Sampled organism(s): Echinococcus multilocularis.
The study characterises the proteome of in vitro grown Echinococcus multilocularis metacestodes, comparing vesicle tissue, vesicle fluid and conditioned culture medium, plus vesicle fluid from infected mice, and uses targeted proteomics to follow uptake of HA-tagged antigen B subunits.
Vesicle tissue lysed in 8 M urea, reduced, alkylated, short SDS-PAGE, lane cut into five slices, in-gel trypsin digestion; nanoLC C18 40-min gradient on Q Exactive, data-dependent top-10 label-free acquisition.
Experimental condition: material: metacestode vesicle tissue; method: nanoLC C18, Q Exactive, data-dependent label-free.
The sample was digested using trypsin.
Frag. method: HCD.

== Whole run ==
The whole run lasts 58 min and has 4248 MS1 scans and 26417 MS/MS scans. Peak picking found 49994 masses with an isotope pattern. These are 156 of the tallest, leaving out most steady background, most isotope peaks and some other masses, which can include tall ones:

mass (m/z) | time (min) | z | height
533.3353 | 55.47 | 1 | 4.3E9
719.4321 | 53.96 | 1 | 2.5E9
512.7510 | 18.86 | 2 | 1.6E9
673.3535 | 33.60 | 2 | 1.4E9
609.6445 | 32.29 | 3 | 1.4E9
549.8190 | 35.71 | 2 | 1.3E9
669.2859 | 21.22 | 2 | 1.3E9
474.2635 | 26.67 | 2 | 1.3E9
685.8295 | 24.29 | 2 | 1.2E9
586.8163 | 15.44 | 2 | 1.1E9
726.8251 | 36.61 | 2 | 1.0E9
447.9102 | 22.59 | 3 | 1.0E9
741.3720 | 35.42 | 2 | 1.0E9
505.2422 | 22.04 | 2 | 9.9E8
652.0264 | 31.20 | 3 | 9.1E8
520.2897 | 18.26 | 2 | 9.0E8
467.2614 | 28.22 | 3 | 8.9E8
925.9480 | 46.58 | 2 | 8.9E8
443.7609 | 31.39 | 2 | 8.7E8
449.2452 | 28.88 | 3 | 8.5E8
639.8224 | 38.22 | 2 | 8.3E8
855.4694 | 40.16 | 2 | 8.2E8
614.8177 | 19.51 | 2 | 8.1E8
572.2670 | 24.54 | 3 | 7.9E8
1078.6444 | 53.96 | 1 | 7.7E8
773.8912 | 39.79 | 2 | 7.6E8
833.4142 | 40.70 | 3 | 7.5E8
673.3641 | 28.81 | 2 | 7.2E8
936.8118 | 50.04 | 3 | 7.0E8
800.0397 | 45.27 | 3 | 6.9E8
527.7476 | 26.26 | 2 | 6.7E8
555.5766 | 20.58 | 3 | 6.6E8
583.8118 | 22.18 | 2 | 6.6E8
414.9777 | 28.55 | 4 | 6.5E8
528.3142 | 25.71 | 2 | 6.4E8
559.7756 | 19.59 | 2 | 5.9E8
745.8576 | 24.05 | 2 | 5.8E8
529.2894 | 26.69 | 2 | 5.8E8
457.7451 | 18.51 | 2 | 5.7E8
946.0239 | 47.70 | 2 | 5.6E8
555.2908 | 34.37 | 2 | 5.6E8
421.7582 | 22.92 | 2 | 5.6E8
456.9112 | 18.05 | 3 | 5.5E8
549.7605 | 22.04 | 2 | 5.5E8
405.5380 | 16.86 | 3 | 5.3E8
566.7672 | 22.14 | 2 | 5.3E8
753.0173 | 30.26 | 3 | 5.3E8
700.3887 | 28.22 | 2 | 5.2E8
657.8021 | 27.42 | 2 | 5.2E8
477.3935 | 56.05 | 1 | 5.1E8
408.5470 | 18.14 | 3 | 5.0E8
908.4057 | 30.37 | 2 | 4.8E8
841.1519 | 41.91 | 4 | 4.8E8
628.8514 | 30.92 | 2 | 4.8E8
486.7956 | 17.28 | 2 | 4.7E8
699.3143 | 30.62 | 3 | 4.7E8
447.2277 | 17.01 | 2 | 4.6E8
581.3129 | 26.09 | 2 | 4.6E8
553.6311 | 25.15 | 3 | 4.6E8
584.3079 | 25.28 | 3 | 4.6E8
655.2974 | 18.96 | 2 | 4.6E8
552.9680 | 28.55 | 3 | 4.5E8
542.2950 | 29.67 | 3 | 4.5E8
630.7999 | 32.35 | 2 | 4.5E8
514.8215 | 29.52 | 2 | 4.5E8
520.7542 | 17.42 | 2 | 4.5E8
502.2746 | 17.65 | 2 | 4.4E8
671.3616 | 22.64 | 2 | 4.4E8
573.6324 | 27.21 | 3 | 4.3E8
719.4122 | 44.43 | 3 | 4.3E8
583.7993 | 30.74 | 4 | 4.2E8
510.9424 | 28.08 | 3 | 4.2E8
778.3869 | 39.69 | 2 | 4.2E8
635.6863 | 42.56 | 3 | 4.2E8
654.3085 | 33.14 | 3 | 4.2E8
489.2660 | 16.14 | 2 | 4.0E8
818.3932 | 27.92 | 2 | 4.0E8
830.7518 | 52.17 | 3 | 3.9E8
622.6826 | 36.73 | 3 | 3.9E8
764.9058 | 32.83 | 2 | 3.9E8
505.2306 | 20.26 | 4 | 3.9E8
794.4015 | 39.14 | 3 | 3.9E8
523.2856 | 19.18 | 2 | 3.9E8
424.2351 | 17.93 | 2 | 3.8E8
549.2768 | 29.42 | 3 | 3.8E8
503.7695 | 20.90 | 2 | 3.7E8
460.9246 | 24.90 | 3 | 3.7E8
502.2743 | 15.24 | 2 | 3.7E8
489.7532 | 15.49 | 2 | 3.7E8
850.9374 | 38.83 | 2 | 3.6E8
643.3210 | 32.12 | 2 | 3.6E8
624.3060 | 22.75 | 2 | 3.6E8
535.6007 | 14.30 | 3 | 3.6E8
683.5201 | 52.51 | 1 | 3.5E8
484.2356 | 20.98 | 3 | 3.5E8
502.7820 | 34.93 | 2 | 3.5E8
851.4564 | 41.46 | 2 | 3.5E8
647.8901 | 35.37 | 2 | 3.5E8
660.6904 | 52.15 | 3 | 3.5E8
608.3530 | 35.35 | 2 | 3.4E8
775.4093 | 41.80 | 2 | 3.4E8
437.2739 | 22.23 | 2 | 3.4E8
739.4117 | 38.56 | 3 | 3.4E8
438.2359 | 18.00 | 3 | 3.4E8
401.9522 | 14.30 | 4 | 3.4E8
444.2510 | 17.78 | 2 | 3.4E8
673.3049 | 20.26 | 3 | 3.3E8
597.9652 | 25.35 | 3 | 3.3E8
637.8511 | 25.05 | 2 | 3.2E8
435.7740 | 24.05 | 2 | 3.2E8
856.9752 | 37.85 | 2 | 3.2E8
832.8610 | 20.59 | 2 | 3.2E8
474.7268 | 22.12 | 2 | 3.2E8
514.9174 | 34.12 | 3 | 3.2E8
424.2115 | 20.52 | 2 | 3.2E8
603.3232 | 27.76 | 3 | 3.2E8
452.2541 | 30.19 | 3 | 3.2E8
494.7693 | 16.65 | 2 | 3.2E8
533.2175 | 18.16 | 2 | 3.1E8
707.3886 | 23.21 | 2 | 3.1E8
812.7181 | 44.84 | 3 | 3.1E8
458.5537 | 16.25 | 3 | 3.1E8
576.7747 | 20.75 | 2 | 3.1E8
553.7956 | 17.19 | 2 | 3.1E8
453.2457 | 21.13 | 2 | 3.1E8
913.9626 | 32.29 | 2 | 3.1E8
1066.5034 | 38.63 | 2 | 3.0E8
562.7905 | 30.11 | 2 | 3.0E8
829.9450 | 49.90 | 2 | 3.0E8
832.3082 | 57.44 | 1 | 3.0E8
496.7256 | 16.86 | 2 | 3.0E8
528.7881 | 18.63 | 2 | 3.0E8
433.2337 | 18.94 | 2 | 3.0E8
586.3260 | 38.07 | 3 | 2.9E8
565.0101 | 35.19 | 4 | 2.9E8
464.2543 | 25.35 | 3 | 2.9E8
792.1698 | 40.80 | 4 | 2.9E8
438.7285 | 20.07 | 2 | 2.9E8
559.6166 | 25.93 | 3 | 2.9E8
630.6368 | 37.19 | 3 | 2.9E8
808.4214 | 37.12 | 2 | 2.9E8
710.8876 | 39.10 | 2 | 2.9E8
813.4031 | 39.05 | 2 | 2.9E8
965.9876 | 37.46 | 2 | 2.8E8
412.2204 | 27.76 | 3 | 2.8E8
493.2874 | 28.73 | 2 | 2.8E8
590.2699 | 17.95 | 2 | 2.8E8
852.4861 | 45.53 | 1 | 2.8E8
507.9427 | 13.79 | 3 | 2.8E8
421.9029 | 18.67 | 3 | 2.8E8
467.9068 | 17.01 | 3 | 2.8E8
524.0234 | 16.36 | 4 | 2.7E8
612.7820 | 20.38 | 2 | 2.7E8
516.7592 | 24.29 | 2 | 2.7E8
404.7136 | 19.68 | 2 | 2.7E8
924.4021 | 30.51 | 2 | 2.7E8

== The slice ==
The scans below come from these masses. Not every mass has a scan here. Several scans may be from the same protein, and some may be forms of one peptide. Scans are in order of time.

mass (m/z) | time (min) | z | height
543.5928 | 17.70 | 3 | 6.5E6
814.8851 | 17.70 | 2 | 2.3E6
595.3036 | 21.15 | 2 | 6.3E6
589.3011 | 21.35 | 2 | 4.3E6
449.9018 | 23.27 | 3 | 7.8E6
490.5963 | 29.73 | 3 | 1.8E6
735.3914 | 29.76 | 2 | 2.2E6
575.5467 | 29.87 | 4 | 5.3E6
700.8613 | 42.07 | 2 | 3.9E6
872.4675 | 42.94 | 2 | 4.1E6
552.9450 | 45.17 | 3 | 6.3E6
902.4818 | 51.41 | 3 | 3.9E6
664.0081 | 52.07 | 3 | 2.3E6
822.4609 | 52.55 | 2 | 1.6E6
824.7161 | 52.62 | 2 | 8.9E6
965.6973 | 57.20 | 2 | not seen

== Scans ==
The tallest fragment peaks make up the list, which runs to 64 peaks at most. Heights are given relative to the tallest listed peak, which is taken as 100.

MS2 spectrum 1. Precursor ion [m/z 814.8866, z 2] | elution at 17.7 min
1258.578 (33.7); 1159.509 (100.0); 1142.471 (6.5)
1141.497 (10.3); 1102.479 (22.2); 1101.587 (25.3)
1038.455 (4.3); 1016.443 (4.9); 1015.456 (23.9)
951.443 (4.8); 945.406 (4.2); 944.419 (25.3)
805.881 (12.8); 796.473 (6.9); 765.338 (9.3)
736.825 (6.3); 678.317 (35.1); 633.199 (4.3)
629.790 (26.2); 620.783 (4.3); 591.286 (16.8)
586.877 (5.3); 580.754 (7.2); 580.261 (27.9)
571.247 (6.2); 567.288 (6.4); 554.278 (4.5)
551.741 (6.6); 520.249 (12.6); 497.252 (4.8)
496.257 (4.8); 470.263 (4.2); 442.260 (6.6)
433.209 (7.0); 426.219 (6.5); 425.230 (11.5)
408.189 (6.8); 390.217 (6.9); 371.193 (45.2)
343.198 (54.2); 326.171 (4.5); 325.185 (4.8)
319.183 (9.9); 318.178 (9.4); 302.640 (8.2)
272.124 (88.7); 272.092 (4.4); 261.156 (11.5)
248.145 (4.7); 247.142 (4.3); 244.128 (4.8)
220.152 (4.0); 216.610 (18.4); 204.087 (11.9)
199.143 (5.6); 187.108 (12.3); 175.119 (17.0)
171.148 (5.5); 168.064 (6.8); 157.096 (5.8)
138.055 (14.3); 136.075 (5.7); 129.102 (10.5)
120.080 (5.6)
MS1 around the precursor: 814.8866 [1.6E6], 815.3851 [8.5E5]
Proposed peptide: VGDVVGSAEHSASGSNR (near certain)
From: Phospholipase A 2 activating protein (EmuJ_000477800, A0A068XZ89)
Interpreted peaks:
* 129.102 = a2
* 157.096 = b2
* 171.148 = int VV-CO
* 175.119 = y1
* 199.143 = int VV
* 244.128 = a3
* 272.124 = b3
* 343.198 = a4
* 371.193 = b4
* 408.189 = y8^2
* 433.209 = y4
* 470.263 = b5
* 520.249 = y5
* 551.741 = y11^2
* 571.247 = y12-H2O^2
* 580.261 = y12^2
* 591.286 = y6
* 620.783 = y13-H2O^2
* 629.790 = y13^2
* 678.317 = y7
* 736.825 = y15^2
* 765.338 = y16^2
* 805.881 = precursor-H2O^2
* 944.419 = y9
* 951.443 = b10
* 1015.456 = y10
* 1102.479 = y11
* 1141.497 = y12-H2O
* 1142.471 = y12-NH3
* 1159.509 = y12
* 1258.578 = y13

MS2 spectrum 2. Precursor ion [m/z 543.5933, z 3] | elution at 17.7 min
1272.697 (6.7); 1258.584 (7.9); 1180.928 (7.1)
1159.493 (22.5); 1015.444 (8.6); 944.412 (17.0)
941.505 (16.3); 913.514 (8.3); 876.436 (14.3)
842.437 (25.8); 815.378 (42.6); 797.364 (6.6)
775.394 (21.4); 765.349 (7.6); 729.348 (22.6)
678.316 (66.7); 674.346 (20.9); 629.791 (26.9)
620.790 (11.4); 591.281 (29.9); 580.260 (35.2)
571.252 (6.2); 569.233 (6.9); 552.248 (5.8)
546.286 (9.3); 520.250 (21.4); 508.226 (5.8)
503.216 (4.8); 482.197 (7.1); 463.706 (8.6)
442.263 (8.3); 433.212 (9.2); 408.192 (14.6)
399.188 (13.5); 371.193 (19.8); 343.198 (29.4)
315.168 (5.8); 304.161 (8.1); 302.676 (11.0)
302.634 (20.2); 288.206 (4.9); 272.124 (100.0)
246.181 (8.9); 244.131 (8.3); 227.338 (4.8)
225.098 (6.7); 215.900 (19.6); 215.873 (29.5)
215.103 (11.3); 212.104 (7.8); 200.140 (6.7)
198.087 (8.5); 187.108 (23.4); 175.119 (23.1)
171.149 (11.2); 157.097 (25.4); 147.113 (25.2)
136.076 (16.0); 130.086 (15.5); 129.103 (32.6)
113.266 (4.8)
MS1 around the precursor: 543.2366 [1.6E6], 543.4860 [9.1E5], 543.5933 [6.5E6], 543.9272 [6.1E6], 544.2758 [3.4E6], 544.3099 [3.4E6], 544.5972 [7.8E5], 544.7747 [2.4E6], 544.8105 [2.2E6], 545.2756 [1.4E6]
Same neutral mass as scan 1, at another charge and at about the same time. Shared peaks include scan 1's y8^2, y9, y10, y12, y12^2, y13, y13^2 and y16^2.
Proposed peptide: VGDVVGSAEHSASGSNR (near certain)
From: Phospholipase A 2 activating protein (EmuJ_000477800, A0A068XZ89)
Interpreted peaks:
* 129.103 = a2
* 157.097 = b2
* 175.119 = y1
* 187.108 = int DV-CO
* 215.103 = int DV
* 225.098 = int HS
* 244.131 = a3
* 272.124 = b3
* 315.168 = int VGSA
* 343.198 = a4
* 371.193 = b4
* 399.188 = y8-H2O^2
* 408.192 = y8^2
* 433.212 = y4
* 463.706 = y9-H2O^2
* 503.216 = y5-NH3
* 508.226 = y10^2
* 520.250 = y5
* 571.252 = y12-H2O^2
* 580.260 = y12^2
* 591.281 = y6
* 620.790 = y13-H2O^2
* 629.791 = y13^2
* 678.316 = y7
* 765.349 = y16^2
* 797.364 = y8-H2O
* 815.378 = y8
* 944.412 = y9
* 1015.444 = y10
* 1159.493 = y12
* 1258.584 = y13
Further peaks fit a co-eluting peptide: NPTTGALEER (2+, m/z 544.27): b2 212.104, y2 304.161, y4 546.286, y6 674.346, y7 775.394, y8 876.436

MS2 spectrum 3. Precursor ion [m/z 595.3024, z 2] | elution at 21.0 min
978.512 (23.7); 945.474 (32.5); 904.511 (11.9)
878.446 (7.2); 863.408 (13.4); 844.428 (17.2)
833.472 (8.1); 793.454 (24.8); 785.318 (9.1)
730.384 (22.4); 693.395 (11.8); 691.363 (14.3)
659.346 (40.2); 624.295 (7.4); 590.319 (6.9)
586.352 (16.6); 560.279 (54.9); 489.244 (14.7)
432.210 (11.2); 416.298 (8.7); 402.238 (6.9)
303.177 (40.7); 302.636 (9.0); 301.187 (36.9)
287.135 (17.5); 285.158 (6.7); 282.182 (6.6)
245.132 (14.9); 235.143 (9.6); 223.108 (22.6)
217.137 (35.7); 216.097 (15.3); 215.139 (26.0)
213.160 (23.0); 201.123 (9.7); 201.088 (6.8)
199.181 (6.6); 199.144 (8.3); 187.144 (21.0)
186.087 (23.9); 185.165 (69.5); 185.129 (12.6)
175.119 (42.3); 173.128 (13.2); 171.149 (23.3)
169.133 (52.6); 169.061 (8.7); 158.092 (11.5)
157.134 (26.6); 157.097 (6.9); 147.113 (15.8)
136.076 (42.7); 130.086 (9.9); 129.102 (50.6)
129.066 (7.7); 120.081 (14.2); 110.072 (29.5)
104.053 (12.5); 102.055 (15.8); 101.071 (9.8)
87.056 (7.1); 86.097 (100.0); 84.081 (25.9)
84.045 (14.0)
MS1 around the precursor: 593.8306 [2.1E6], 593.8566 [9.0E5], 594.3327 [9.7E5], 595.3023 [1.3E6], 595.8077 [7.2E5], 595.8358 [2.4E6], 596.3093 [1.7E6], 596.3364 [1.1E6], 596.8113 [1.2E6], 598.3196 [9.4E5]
Proposed peptide: LMTNAVAADAGR (near certain)
From: Phospholipase A 2 activating protein (EmuJ_000477800, A0A068XZ89)
Interpreted peaks:
* 86.097 = immonium L/I
* 87.056 = immonium N
* 104.053 = immonium M
* 158.092 = y1-NH3
* 175.119 = y1
* 217.137 = a2
* 245.132 = b2
* 285.158 = int NAV
* 287.135 = int TNA
* 303.177 = y3
* 489.244 = y5
* 560.279 = y6
* 659.346 = y7
* 730.384 = y8
* 844.428 = y9
* 945.474 = y10

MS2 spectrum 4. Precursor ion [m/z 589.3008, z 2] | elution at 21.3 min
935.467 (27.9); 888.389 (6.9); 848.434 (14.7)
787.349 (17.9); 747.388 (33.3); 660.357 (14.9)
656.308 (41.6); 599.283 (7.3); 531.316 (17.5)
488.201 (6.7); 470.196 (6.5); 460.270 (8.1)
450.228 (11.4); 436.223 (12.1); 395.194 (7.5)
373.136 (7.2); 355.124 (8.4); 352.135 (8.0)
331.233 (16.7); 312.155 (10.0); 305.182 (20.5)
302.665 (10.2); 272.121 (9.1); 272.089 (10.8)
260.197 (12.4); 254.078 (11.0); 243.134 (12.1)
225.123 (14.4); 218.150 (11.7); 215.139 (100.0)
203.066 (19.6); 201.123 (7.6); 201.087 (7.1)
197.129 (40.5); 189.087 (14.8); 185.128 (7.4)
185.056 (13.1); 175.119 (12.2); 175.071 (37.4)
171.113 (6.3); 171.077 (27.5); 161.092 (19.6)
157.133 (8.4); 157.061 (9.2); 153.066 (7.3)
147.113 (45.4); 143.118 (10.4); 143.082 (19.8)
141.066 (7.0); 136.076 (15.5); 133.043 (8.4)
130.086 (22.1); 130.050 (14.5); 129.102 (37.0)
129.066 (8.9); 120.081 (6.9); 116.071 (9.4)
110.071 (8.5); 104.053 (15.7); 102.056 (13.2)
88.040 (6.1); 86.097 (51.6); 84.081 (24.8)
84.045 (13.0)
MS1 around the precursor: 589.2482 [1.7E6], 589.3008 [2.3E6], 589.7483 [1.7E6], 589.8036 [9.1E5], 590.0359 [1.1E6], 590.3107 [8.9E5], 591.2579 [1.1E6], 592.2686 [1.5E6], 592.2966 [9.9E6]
Proposed peptide: ELSTSEAEAIK (near certain)
From: Dnaj protein subfamily b 1 (EmuJ_000256000, A0A087W2H1)
Interpreted peaks:
* 84.045 = immonium E-H2O
* 84.081 = immonium K-NH3
* 86.097 = immonium L/I
* 102.056 = a1
* 129.102 = y1-H2O
* 130.086 = y1-NH3
* 147.113 = y1
* 215.139 = a2
* 225.123 = b2-H2O
* 243.134 = b2
* 260.197 = y2
* 312.155 = b3-H2O
* 331.233 = y3
* 531.316 = y5
* 660.357 = y6
* 747.388 = y7
* 848.434 = y8
* 935.467 = y9
Further peaks fit a co-eluting peptide: DSSTMGYMSAK (2+, m/z 589.25): b2 203.066, y2 218.150, y3 305.182, y4 436.223, y5 599.283, y6 656.308, y7 787.349, y8 888.389

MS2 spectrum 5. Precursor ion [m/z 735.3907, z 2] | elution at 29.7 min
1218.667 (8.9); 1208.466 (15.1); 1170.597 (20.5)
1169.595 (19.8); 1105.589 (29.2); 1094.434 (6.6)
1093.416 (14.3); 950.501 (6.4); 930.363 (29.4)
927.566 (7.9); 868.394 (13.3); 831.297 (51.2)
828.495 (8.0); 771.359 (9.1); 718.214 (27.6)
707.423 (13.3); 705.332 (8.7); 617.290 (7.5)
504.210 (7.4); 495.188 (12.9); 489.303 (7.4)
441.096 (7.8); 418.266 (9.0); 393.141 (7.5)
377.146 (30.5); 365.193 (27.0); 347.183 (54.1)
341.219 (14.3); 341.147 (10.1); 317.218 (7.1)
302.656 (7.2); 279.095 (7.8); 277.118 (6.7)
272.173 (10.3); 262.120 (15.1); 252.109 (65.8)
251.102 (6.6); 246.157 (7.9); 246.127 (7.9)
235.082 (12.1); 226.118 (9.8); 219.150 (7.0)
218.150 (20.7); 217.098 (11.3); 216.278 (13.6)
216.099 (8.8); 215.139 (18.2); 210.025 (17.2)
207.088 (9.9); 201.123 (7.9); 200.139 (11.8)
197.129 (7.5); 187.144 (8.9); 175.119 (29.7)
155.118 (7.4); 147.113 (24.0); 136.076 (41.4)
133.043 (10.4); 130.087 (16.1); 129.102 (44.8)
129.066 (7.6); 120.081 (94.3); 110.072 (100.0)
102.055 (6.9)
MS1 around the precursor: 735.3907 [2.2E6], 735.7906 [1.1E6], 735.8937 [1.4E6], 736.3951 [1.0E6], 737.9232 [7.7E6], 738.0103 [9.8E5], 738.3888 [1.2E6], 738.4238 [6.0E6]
Proposed peptide: HNLPQDYLATVAK (near certain)
From: Phospholipase A 2 activating protein (EmuJ_000477800, A0A068XZ89)
Interpreted peaks:
* 110.072 = immonium H
* 129.102 = y1-H2O
* 130.087 = y1-NH3
* 136.076 = immonium Y
* 147.113 = y1
* 200.139 = y2-H2O
* 201.123 = y2-NH3
* 218.150 = y2
* 235.082 = b2-NH3
* 252.109 = b2
* 317.218 = y3
* 341.147 = int PQD
* 347.183 = b3-H2O
* 365.193 = b3
* 418.266 = y4
* 489.303 = y5
* 504.210 = int PQDY
* 617.290 = int PQDYL
* 705.332 = b6
* 868.394 = b7
* 1105.589 = y10
* 1218.667 = y11

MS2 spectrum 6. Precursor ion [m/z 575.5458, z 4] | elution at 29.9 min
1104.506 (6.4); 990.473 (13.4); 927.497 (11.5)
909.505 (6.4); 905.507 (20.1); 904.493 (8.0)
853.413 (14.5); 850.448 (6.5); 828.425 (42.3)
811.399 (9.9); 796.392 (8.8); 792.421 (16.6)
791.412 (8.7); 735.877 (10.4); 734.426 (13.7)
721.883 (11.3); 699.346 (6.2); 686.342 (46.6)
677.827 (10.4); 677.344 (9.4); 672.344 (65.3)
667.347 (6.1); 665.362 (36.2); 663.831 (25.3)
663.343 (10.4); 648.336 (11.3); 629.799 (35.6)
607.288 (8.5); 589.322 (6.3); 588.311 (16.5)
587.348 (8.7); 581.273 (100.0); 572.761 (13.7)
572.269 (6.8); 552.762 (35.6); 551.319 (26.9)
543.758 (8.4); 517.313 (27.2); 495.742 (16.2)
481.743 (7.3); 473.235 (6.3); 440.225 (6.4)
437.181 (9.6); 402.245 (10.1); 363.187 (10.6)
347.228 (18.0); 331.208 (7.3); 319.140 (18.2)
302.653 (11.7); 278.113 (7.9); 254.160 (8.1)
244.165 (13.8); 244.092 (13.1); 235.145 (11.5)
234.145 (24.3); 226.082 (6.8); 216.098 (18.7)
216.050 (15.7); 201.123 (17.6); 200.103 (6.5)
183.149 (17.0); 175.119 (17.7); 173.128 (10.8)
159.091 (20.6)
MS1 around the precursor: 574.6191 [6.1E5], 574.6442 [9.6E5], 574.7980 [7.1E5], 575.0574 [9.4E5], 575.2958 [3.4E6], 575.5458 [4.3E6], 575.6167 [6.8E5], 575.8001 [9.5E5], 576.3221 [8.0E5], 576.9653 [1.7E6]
Proposed peptide: RPEGLNEGHNGPIVYNGFLSK selected as M+1 (near certain)
From: Dnaj protein subfamily b 1 (EmuJ_000256000, A0A087W2H1)
Interpreted peaks:
* 173.128 = int LS-CO
* 201.123 = int LS
* 216.098 = int NE-CO
* 226.082 = int NE-H2O
* 234.145 = y2
* 244.092 = int NE
* 254.160 = b2
* 278.113 = int YN
* 319.140 = int NGF
* 347.228 = y3
* 440.225 = b4
* 495.742 = b9^2
* 543.758 = b10-H2O^2
* 551.319 = y5
* 552.762 = b10^2
* 572.269 = b11-H2O^2
* 572.761 = b11-NH3^2
* 581.273 = b11^2
* 629.799 = b12^2
* 648.336 = y6-NH3
* 665.362 = y6
* 667.347 = b6
* 677.827 = b13-NH3^2
* 686.342 = b13^2
* 735.877 = b14^2
* 796.392 = b7
* 811.399 = y7-NH3
* 828.425 = y7
* 853.413 = b8
* 927.497 = y8
* 990.473 = b9

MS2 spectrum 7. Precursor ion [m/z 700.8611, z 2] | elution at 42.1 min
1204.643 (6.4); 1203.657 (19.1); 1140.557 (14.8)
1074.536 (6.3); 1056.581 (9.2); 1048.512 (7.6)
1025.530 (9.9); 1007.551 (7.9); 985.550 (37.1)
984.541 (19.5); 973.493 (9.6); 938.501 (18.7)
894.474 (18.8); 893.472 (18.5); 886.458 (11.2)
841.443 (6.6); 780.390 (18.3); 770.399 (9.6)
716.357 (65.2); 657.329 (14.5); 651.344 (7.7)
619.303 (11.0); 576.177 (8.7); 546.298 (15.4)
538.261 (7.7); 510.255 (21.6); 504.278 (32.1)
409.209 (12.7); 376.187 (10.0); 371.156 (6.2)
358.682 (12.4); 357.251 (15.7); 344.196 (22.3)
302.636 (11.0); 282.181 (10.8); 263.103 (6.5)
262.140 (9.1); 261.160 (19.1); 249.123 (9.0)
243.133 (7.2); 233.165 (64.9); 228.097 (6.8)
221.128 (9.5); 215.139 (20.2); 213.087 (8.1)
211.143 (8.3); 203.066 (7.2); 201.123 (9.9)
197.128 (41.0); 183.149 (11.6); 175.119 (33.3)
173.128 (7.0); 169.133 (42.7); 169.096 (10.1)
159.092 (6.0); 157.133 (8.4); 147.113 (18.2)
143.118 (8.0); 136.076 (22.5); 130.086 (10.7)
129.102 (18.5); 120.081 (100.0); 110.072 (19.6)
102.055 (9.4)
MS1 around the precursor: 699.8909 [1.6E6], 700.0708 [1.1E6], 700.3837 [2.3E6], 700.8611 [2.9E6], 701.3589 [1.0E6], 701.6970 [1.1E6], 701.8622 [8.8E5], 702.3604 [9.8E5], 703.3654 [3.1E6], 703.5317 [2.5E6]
Proposed peptide: LFDSPALFTFDK (near certain)
From: Phospholipase A 2 activating protein (EmuJ_000477800, A0A068XZ89)
Interpreted peaks:
* 120.081 = immonium F
* 129.102 = y1-H2O
* 130.086 = y1-NH3
* 147.113 = y1
* 233.165 = a2
* 261.160 = b2
* 262.140 = y2
* 282.181 = int PAL
* 371.156 = int DSPA
* 376.187 = b3
* 409.209 = y3
* 510.255 = y4
* 657.329 = y5
* 841.443 = y7
* 938.501 = y8
* 1025.530 = y9
* 1140.557 = y10

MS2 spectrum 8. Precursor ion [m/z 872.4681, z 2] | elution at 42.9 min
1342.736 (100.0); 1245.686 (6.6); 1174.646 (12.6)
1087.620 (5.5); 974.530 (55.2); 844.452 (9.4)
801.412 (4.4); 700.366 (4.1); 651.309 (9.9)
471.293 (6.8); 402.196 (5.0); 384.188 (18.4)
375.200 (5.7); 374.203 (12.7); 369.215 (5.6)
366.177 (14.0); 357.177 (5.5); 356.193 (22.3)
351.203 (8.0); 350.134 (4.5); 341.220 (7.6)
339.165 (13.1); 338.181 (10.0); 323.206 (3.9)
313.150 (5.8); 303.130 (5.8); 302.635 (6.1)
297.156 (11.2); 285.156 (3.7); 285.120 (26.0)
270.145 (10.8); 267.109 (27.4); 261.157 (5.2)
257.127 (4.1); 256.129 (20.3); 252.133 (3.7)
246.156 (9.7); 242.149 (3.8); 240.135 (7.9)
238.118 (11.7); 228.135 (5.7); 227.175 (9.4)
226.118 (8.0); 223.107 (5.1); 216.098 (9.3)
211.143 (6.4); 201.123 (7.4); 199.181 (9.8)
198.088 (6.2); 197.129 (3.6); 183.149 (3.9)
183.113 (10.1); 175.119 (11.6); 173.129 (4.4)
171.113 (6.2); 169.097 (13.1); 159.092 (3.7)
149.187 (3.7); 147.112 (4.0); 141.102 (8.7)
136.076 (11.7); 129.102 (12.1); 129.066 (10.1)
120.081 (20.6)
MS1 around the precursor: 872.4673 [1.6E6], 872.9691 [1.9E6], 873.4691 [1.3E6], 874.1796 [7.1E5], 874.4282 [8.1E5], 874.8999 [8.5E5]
Proposed peptide: AGSSVPASLPLIFEEAR (near certain)
From: Phospholipase A 2 activating protein (EmuJ_000477800, A0A068XZ89)
Interpreted peaks:
* 120.081 = immonium F
* 129.066 = b2
* 141.102 = int PA-CO
* 169.097 = int PA
* 173.129 = int SL-CO
* 175.119 = y1
* 183.113 = int SL-H2O
* 183.149 = int LP-CO
* 197.129 = int VP
* 198.088 = b3-H2O
* 199.181 = int LI-CO
* 201.123 = int SL
* 211.143 = int LP
* 216.098 = b3
* 227.175 = int LI
* 238.118 = int PAS-H2O
* 246.156 = y2
* 256.129 = int PAS
* 285.120 = b4-H2O
* 303.130 = b4
* 369.215 = int PASL
* 374.203 = a5
* 375.200 = y3
* 384.188 = b5-H2O
* 402.196 = b5
* 471.293 = int PLIF
* 651.309 = y5
* 974.530 = y8
* 1087.620 = y9
* 1174.646 = y10
* 1245.686 = y11
* 1342.736 = y12

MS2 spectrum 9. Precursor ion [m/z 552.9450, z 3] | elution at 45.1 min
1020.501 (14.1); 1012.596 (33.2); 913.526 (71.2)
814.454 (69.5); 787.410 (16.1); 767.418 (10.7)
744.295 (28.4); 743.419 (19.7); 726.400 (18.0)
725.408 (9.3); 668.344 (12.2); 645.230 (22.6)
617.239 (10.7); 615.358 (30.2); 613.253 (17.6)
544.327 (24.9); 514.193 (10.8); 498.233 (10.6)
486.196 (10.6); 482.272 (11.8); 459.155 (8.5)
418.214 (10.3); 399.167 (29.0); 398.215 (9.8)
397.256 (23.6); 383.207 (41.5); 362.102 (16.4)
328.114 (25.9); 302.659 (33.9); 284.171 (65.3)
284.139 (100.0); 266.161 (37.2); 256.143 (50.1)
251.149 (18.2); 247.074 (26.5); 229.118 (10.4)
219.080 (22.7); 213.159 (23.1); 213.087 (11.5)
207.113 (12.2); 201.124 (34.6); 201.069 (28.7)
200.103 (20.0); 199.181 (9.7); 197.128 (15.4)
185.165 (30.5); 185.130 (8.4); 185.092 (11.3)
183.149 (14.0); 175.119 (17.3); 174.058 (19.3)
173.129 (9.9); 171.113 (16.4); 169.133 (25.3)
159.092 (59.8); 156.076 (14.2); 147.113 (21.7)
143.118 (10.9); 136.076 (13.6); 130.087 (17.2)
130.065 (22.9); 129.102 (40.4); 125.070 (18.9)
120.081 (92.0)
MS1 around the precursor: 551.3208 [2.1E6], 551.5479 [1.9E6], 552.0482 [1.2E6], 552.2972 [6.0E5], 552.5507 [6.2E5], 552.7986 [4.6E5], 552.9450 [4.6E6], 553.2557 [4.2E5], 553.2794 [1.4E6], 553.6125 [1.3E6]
Proposed peptide: MDDPWVVAQAFLHK (near certain)
From: Phospholipase A 2 activating protein (EmuJ_000477800, A0A068XZ89)
Interpreted peaks:
* 120.081 = immonium F
* 129.102 = y1-H2O
* 130.087 = y1-NH3
* 143.118 = int VA-CO
* 147.113 = y1
* 159.092 = immonium W
* 171.113 = int VA
* 185.092 = int DP-CO
* 200.103 = int AQ
* 213.087 = int DP
* 219.080 = a2
* 247.074 = b2
* 251.149 = int LH
* 256.143 = int PW-CO
* 266.161 = y2-H2O
* 284.139 = int PW
* 284.171 = y2
* 328.114 = int DDP
* 362.102 = b3
* 383.207 = int PWV
* 397.256 = y3
* 398.215 = int FLH
* 399.167 = int DPW
* 459.155 = b4
* 482.272 = int PWVV
* 498.233 = int DPWV
* 514.193 = int DDPW
* 544.327 = y4
* 615.358 = y5
* 617.239 = a5
* 645.230 = b5
* 726.400 = y6-NH3
* 743.419 = y6
* 744.295 = b6
* 814.454 = y7
* 913.526 = y8
* 1012.596 = y9

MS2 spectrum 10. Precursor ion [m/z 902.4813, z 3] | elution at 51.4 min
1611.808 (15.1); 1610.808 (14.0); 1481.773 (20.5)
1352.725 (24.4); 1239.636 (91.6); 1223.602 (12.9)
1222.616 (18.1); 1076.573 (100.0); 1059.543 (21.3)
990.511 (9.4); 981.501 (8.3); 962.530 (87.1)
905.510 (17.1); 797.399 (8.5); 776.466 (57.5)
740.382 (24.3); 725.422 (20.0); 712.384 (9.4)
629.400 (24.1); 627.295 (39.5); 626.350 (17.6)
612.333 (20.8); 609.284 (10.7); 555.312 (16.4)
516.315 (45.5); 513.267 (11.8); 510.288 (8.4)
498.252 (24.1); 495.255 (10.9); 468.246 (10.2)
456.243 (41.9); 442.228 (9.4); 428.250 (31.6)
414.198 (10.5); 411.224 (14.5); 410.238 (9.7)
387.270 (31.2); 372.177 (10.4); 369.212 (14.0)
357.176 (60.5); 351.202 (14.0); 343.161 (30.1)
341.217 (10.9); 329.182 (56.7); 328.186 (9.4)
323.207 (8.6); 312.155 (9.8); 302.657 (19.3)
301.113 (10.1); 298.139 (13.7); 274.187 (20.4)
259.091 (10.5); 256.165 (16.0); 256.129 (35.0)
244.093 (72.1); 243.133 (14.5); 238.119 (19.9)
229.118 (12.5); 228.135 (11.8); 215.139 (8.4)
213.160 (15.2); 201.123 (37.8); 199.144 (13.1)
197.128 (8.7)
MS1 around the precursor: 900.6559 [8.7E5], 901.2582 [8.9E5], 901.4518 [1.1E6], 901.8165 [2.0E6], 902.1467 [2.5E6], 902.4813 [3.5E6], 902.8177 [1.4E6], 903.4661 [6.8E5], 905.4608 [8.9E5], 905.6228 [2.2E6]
Proposed peptide: GADIVVGLPASLEELYNGEFIEIVR selected as M+2 (near certain)
From: Dnaj protein subfamily b 1 (EmuJ_000256000, A0A087W2H1)
Interpreted peaks:
* 199.144 = int VV
* 201.123 = int SL
* 213.160 = int IV
* 215.139 = int LE-CO
* 229.118 = int DI
* 238.119 = int PAS-H2O
* 243.133 = int LE
* 244.093 = b3
* 256.129 = int PAS
* 256.165 = int VVG
* 259.091 = int EE
* 274.187 = y2
* 301.113 = int NGE
* 328.186 = int DIV
* 329.182 = a4
* 357.176 = b4
* 369.212 = int LPAS
* 372.177 = int LEE
* 387.270 = y3
* 428.250 = a5
* 456.243 = b5
* 498.252 = int PASLE
* 516.315 = y4
* 555.312 = b6
* 612.333 = b7
* 627.295 = int PASLEE
* 629.400 = y5
* 725.422 = b8
* 776.466 = y6
* 797.399 = y13-NH3^2
* 905.510 = y7
* 962.530 = y8
* 981.501 = y17-NH3^2
* 1059.543 = y9-NH3
* 1076.573 = y9
* 1222.616 = y10-NH3
* 1239.636 = y10
* 1352.725 = y11
* 1481.773 = y12
* 1610.808 = y13
* 1611.808 = y13 M+1

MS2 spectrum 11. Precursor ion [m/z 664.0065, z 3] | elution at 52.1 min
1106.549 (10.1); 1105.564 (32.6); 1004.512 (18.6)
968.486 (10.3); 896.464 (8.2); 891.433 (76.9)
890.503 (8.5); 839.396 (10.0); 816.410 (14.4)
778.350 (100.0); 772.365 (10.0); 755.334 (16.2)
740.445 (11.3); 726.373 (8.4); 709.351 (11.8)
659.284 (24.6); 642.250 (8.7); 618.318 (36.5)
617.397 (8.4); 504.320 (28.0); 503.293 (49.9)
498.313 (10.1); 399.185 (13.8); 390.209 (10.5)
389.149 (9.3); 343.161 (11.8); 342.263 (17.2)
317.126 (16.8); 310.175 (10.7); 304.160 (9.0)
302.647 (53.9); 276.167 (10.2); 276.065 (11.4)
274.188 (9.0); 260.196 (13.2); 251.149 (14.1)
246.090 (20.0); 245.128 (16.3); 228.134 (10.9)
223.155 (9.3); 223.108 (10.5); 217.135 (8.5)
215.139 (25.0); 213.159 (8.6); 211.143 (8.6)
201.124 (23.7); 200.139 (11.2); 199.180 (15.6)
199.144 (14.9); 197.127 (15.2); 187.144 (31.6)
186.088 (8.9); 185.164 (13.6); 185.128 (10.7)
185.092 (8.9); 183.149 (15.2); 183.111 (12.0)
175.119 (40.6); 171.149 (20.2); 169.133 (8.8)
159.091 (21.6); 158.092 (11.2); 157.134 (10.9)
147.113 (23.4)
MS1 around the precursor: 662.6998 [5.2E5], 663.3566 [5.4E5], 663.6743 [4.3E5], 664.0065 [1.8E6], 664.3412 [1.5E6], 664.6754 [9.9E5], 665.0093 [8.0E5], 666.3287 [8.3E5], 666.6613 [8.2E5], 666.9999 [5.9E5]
Proposed peptide: MNALNDLITIIC(+57.02)DINTR (near certain)
From: Ubiquitin carboxyl terminal hydrolase (EmuJ_000696800, A0A068Y3W0)
Interpreted peaks:
* 157.134 = int AL-CO
* 158.092 = y1-NH3
* 175.119 = y1
* 185.128 = int AL
* 186.088 = int NA
* 187.144 = int IT-CO
* 197.127 = int IT-H2O
* 200.139 = int LN-CO
* 215.139 = int IT
* 228.134 = int LN
* 246.090 = b2
* 276.065 = int C(+57.02)D
* 276.167 = y2
* 317.126 = b3
* 343.161 = int LND
* 389.149 = int IC(+57.02)D
* 390.209 = y3
* 503.293 = y4
* 618.318 = y5
* 642.250 = b6-NH3
* 659.284 = b6
* 755.334 = b7-NH3
* 772.365 = b7
* 778.350 = y6
* 891.433 = y7
* 968.486 = b9-H2O
* 1004.512 = y8
* 1105.564 = y9

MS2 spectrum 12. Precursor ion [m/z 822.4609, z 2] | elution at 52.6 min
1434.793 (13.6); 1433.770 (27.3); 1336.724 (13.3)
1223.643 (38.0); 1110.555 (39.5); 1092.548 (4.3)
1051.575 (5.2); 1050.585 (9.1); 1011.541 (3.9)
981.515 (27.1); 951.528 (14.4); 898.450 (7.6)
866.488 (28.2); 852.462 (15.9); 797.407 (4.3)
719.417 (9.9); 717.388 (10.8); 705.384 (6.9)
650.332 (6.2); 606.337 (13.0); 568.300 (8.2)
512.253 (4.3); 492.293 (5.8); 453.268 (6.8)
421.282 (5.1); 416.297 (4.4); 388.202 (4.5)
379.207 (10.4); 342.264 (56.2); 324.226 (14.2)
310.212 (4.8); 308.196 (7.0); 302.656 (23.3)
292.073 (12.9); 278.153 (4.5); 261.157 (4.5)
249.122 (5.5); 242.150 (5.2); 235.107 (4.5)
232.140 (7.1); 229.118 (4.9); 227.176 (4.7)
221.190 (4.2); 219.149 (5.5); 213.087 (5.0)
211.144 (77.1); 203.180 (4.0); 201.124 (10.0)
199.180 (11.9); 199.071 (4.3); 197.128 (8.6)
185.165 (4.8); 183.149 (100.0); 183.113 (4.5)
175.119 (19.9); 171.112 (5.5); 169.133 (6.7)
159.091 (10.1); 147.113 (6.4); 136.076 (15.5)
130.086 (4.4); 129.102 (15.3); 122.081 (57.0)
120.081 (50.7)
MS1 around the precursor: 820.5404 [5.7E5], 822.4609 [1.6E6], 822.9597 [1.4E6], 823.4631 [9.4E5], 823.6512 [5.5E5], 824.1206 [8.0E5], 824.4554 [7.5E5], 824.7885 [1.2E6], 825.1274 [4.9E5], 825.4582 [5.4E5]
Proposed peptide: PLPLLEDFINLFGR (near certain)
From: Ubiquitin carboxyl terminal hydrolase (EmuJ_000696800, A0A068Y3W0)
Interpreted peaks:
* 120.081 = immonium F
* 175.119 = y1
* 183.149 = a2
* 199.180 = int LL-CO
* 211.144 = b2
* 227.176 = int LL
* 232.140 = y2
* 308.196 = b3
* 324.226 = int LPL
* 379.207 = y3
* 421.282 = b4
* 453.268 = int PLLE
* 492.293 = y4
* 568.300 = int PLLED
* 606.337 = y5
* 717.388 = y12^2
* 719.417 = y6
* 866.488 = y7
* 981.515 = y8
* 1092.548 = y9-H2O
* 1110.555 = y9
* 1223.643 = y10
* 1336.724 = y11
* 1433.770 = y12

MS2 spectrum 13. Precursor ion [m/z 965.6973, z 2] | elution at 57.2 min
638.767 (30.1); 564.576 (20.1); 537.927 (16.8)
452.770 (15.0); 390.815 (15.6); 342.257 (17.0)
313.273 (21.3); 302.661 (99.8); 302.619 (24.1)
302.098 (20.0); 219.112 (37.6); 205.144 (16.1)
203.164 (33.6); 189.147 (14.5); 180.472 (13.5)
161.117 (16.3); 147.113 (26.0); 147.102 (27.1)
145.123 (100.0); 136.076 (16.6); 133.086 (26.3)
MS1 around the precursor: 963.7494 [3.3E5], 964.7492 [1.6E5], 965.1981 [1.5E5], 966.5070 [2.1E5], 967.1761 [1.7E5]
Proposed peptide: none found

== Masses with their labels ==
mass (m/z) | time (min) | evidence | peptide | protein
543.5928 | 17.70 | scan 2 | VGDVVGSAEHSASGSNR | Phospholipase A 2 activating protein (A0A068XZ89)
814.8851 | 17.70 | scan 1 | VGDVVGSAEHSASGSNR | Phospholipase A 2 activating protein (A0A068XZ89)
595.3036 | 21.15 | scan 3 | LMTNAVAADAGR | Phospholipase A 2 activating protein (A0A068XZ89)
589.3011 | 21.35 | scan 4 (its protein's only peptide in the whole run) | ELSTSEAEAIK | Dnaj protein subfamily b 1 (A0A087W2H1) (rests on one peptide)
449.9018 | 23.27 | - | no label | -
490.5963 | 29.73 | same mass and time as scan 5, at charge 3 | HNLPQDYLATVAK | Phospholipase A 2 activating protein (A0A068XZ89)
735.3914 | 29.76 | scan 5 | HNLPQDYLATVAK | Phospholipase A 2 activating protein (A0A068XZ89)
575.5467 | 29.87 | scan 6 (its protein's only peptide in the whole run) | RPEGLNEGHNGPIVYNGFLSK selected as M+1 | Dnaj protein subfamily b 1 (A0A087W2H1) (rests on one peptide)
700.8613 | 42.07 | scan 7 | LFDSPALFTFDK | Phospholipase A 2 activating protein (A0A068XZ89)
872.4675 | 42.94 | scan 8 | AGSSVPASLPLIFEEAR | Phospholipase A 2 activating protein (A0A068XZ89)
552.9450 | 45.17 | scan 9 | MDDPWVVAQAFLHK | Phospholipase A 2 activating protein (A0A068XZ89)
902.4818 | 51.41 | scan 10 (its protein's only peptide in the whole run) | GADIVVGLPASLEELYNGEFIEIVR selected as M+2 | Dnaj protein subfamily b 1 (A0A087W2H1) (rests on one peptide)
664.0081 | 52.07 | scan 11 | MNALNDLITIIC(+57.02)DINTR | Ubiquitin carboxyl terminal hydrolase (A0A068Y3W0)
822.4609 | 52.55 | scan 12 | PLPLLEDFINLFGR | Ubiquitin carboxyl terminal hydrolase (A0A068Y3W0)
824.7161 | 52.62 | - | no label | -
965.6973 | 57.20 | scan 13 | no label | -

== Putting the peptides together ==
- Scans 1, 2, 3, 5, 7, 8 and 9: 6 peptides of Phospholipase A 2 activating protein (EmuJ_000477800, A0A068XZ89). These scans cover residues 374-390, 420-446, 623-634, 637-653 and 658-669 of its 831 residues.
- Scans 4, 6 and 10: 3 peptides of Dnaj protein subfamily b 1 (EmuJ_000256000, A0A087W2H1). These scans cover residues 126-150, 326-336 and 358-378 of its 390 residues.
- Scans 11 and 12: 2 peptides of Ubiquitin carboxyl terminal hydrolase (EmuJ_000696800, A0A068Y3W0). These scans cover residues 266-279 and 402-418 of its 3056 residues.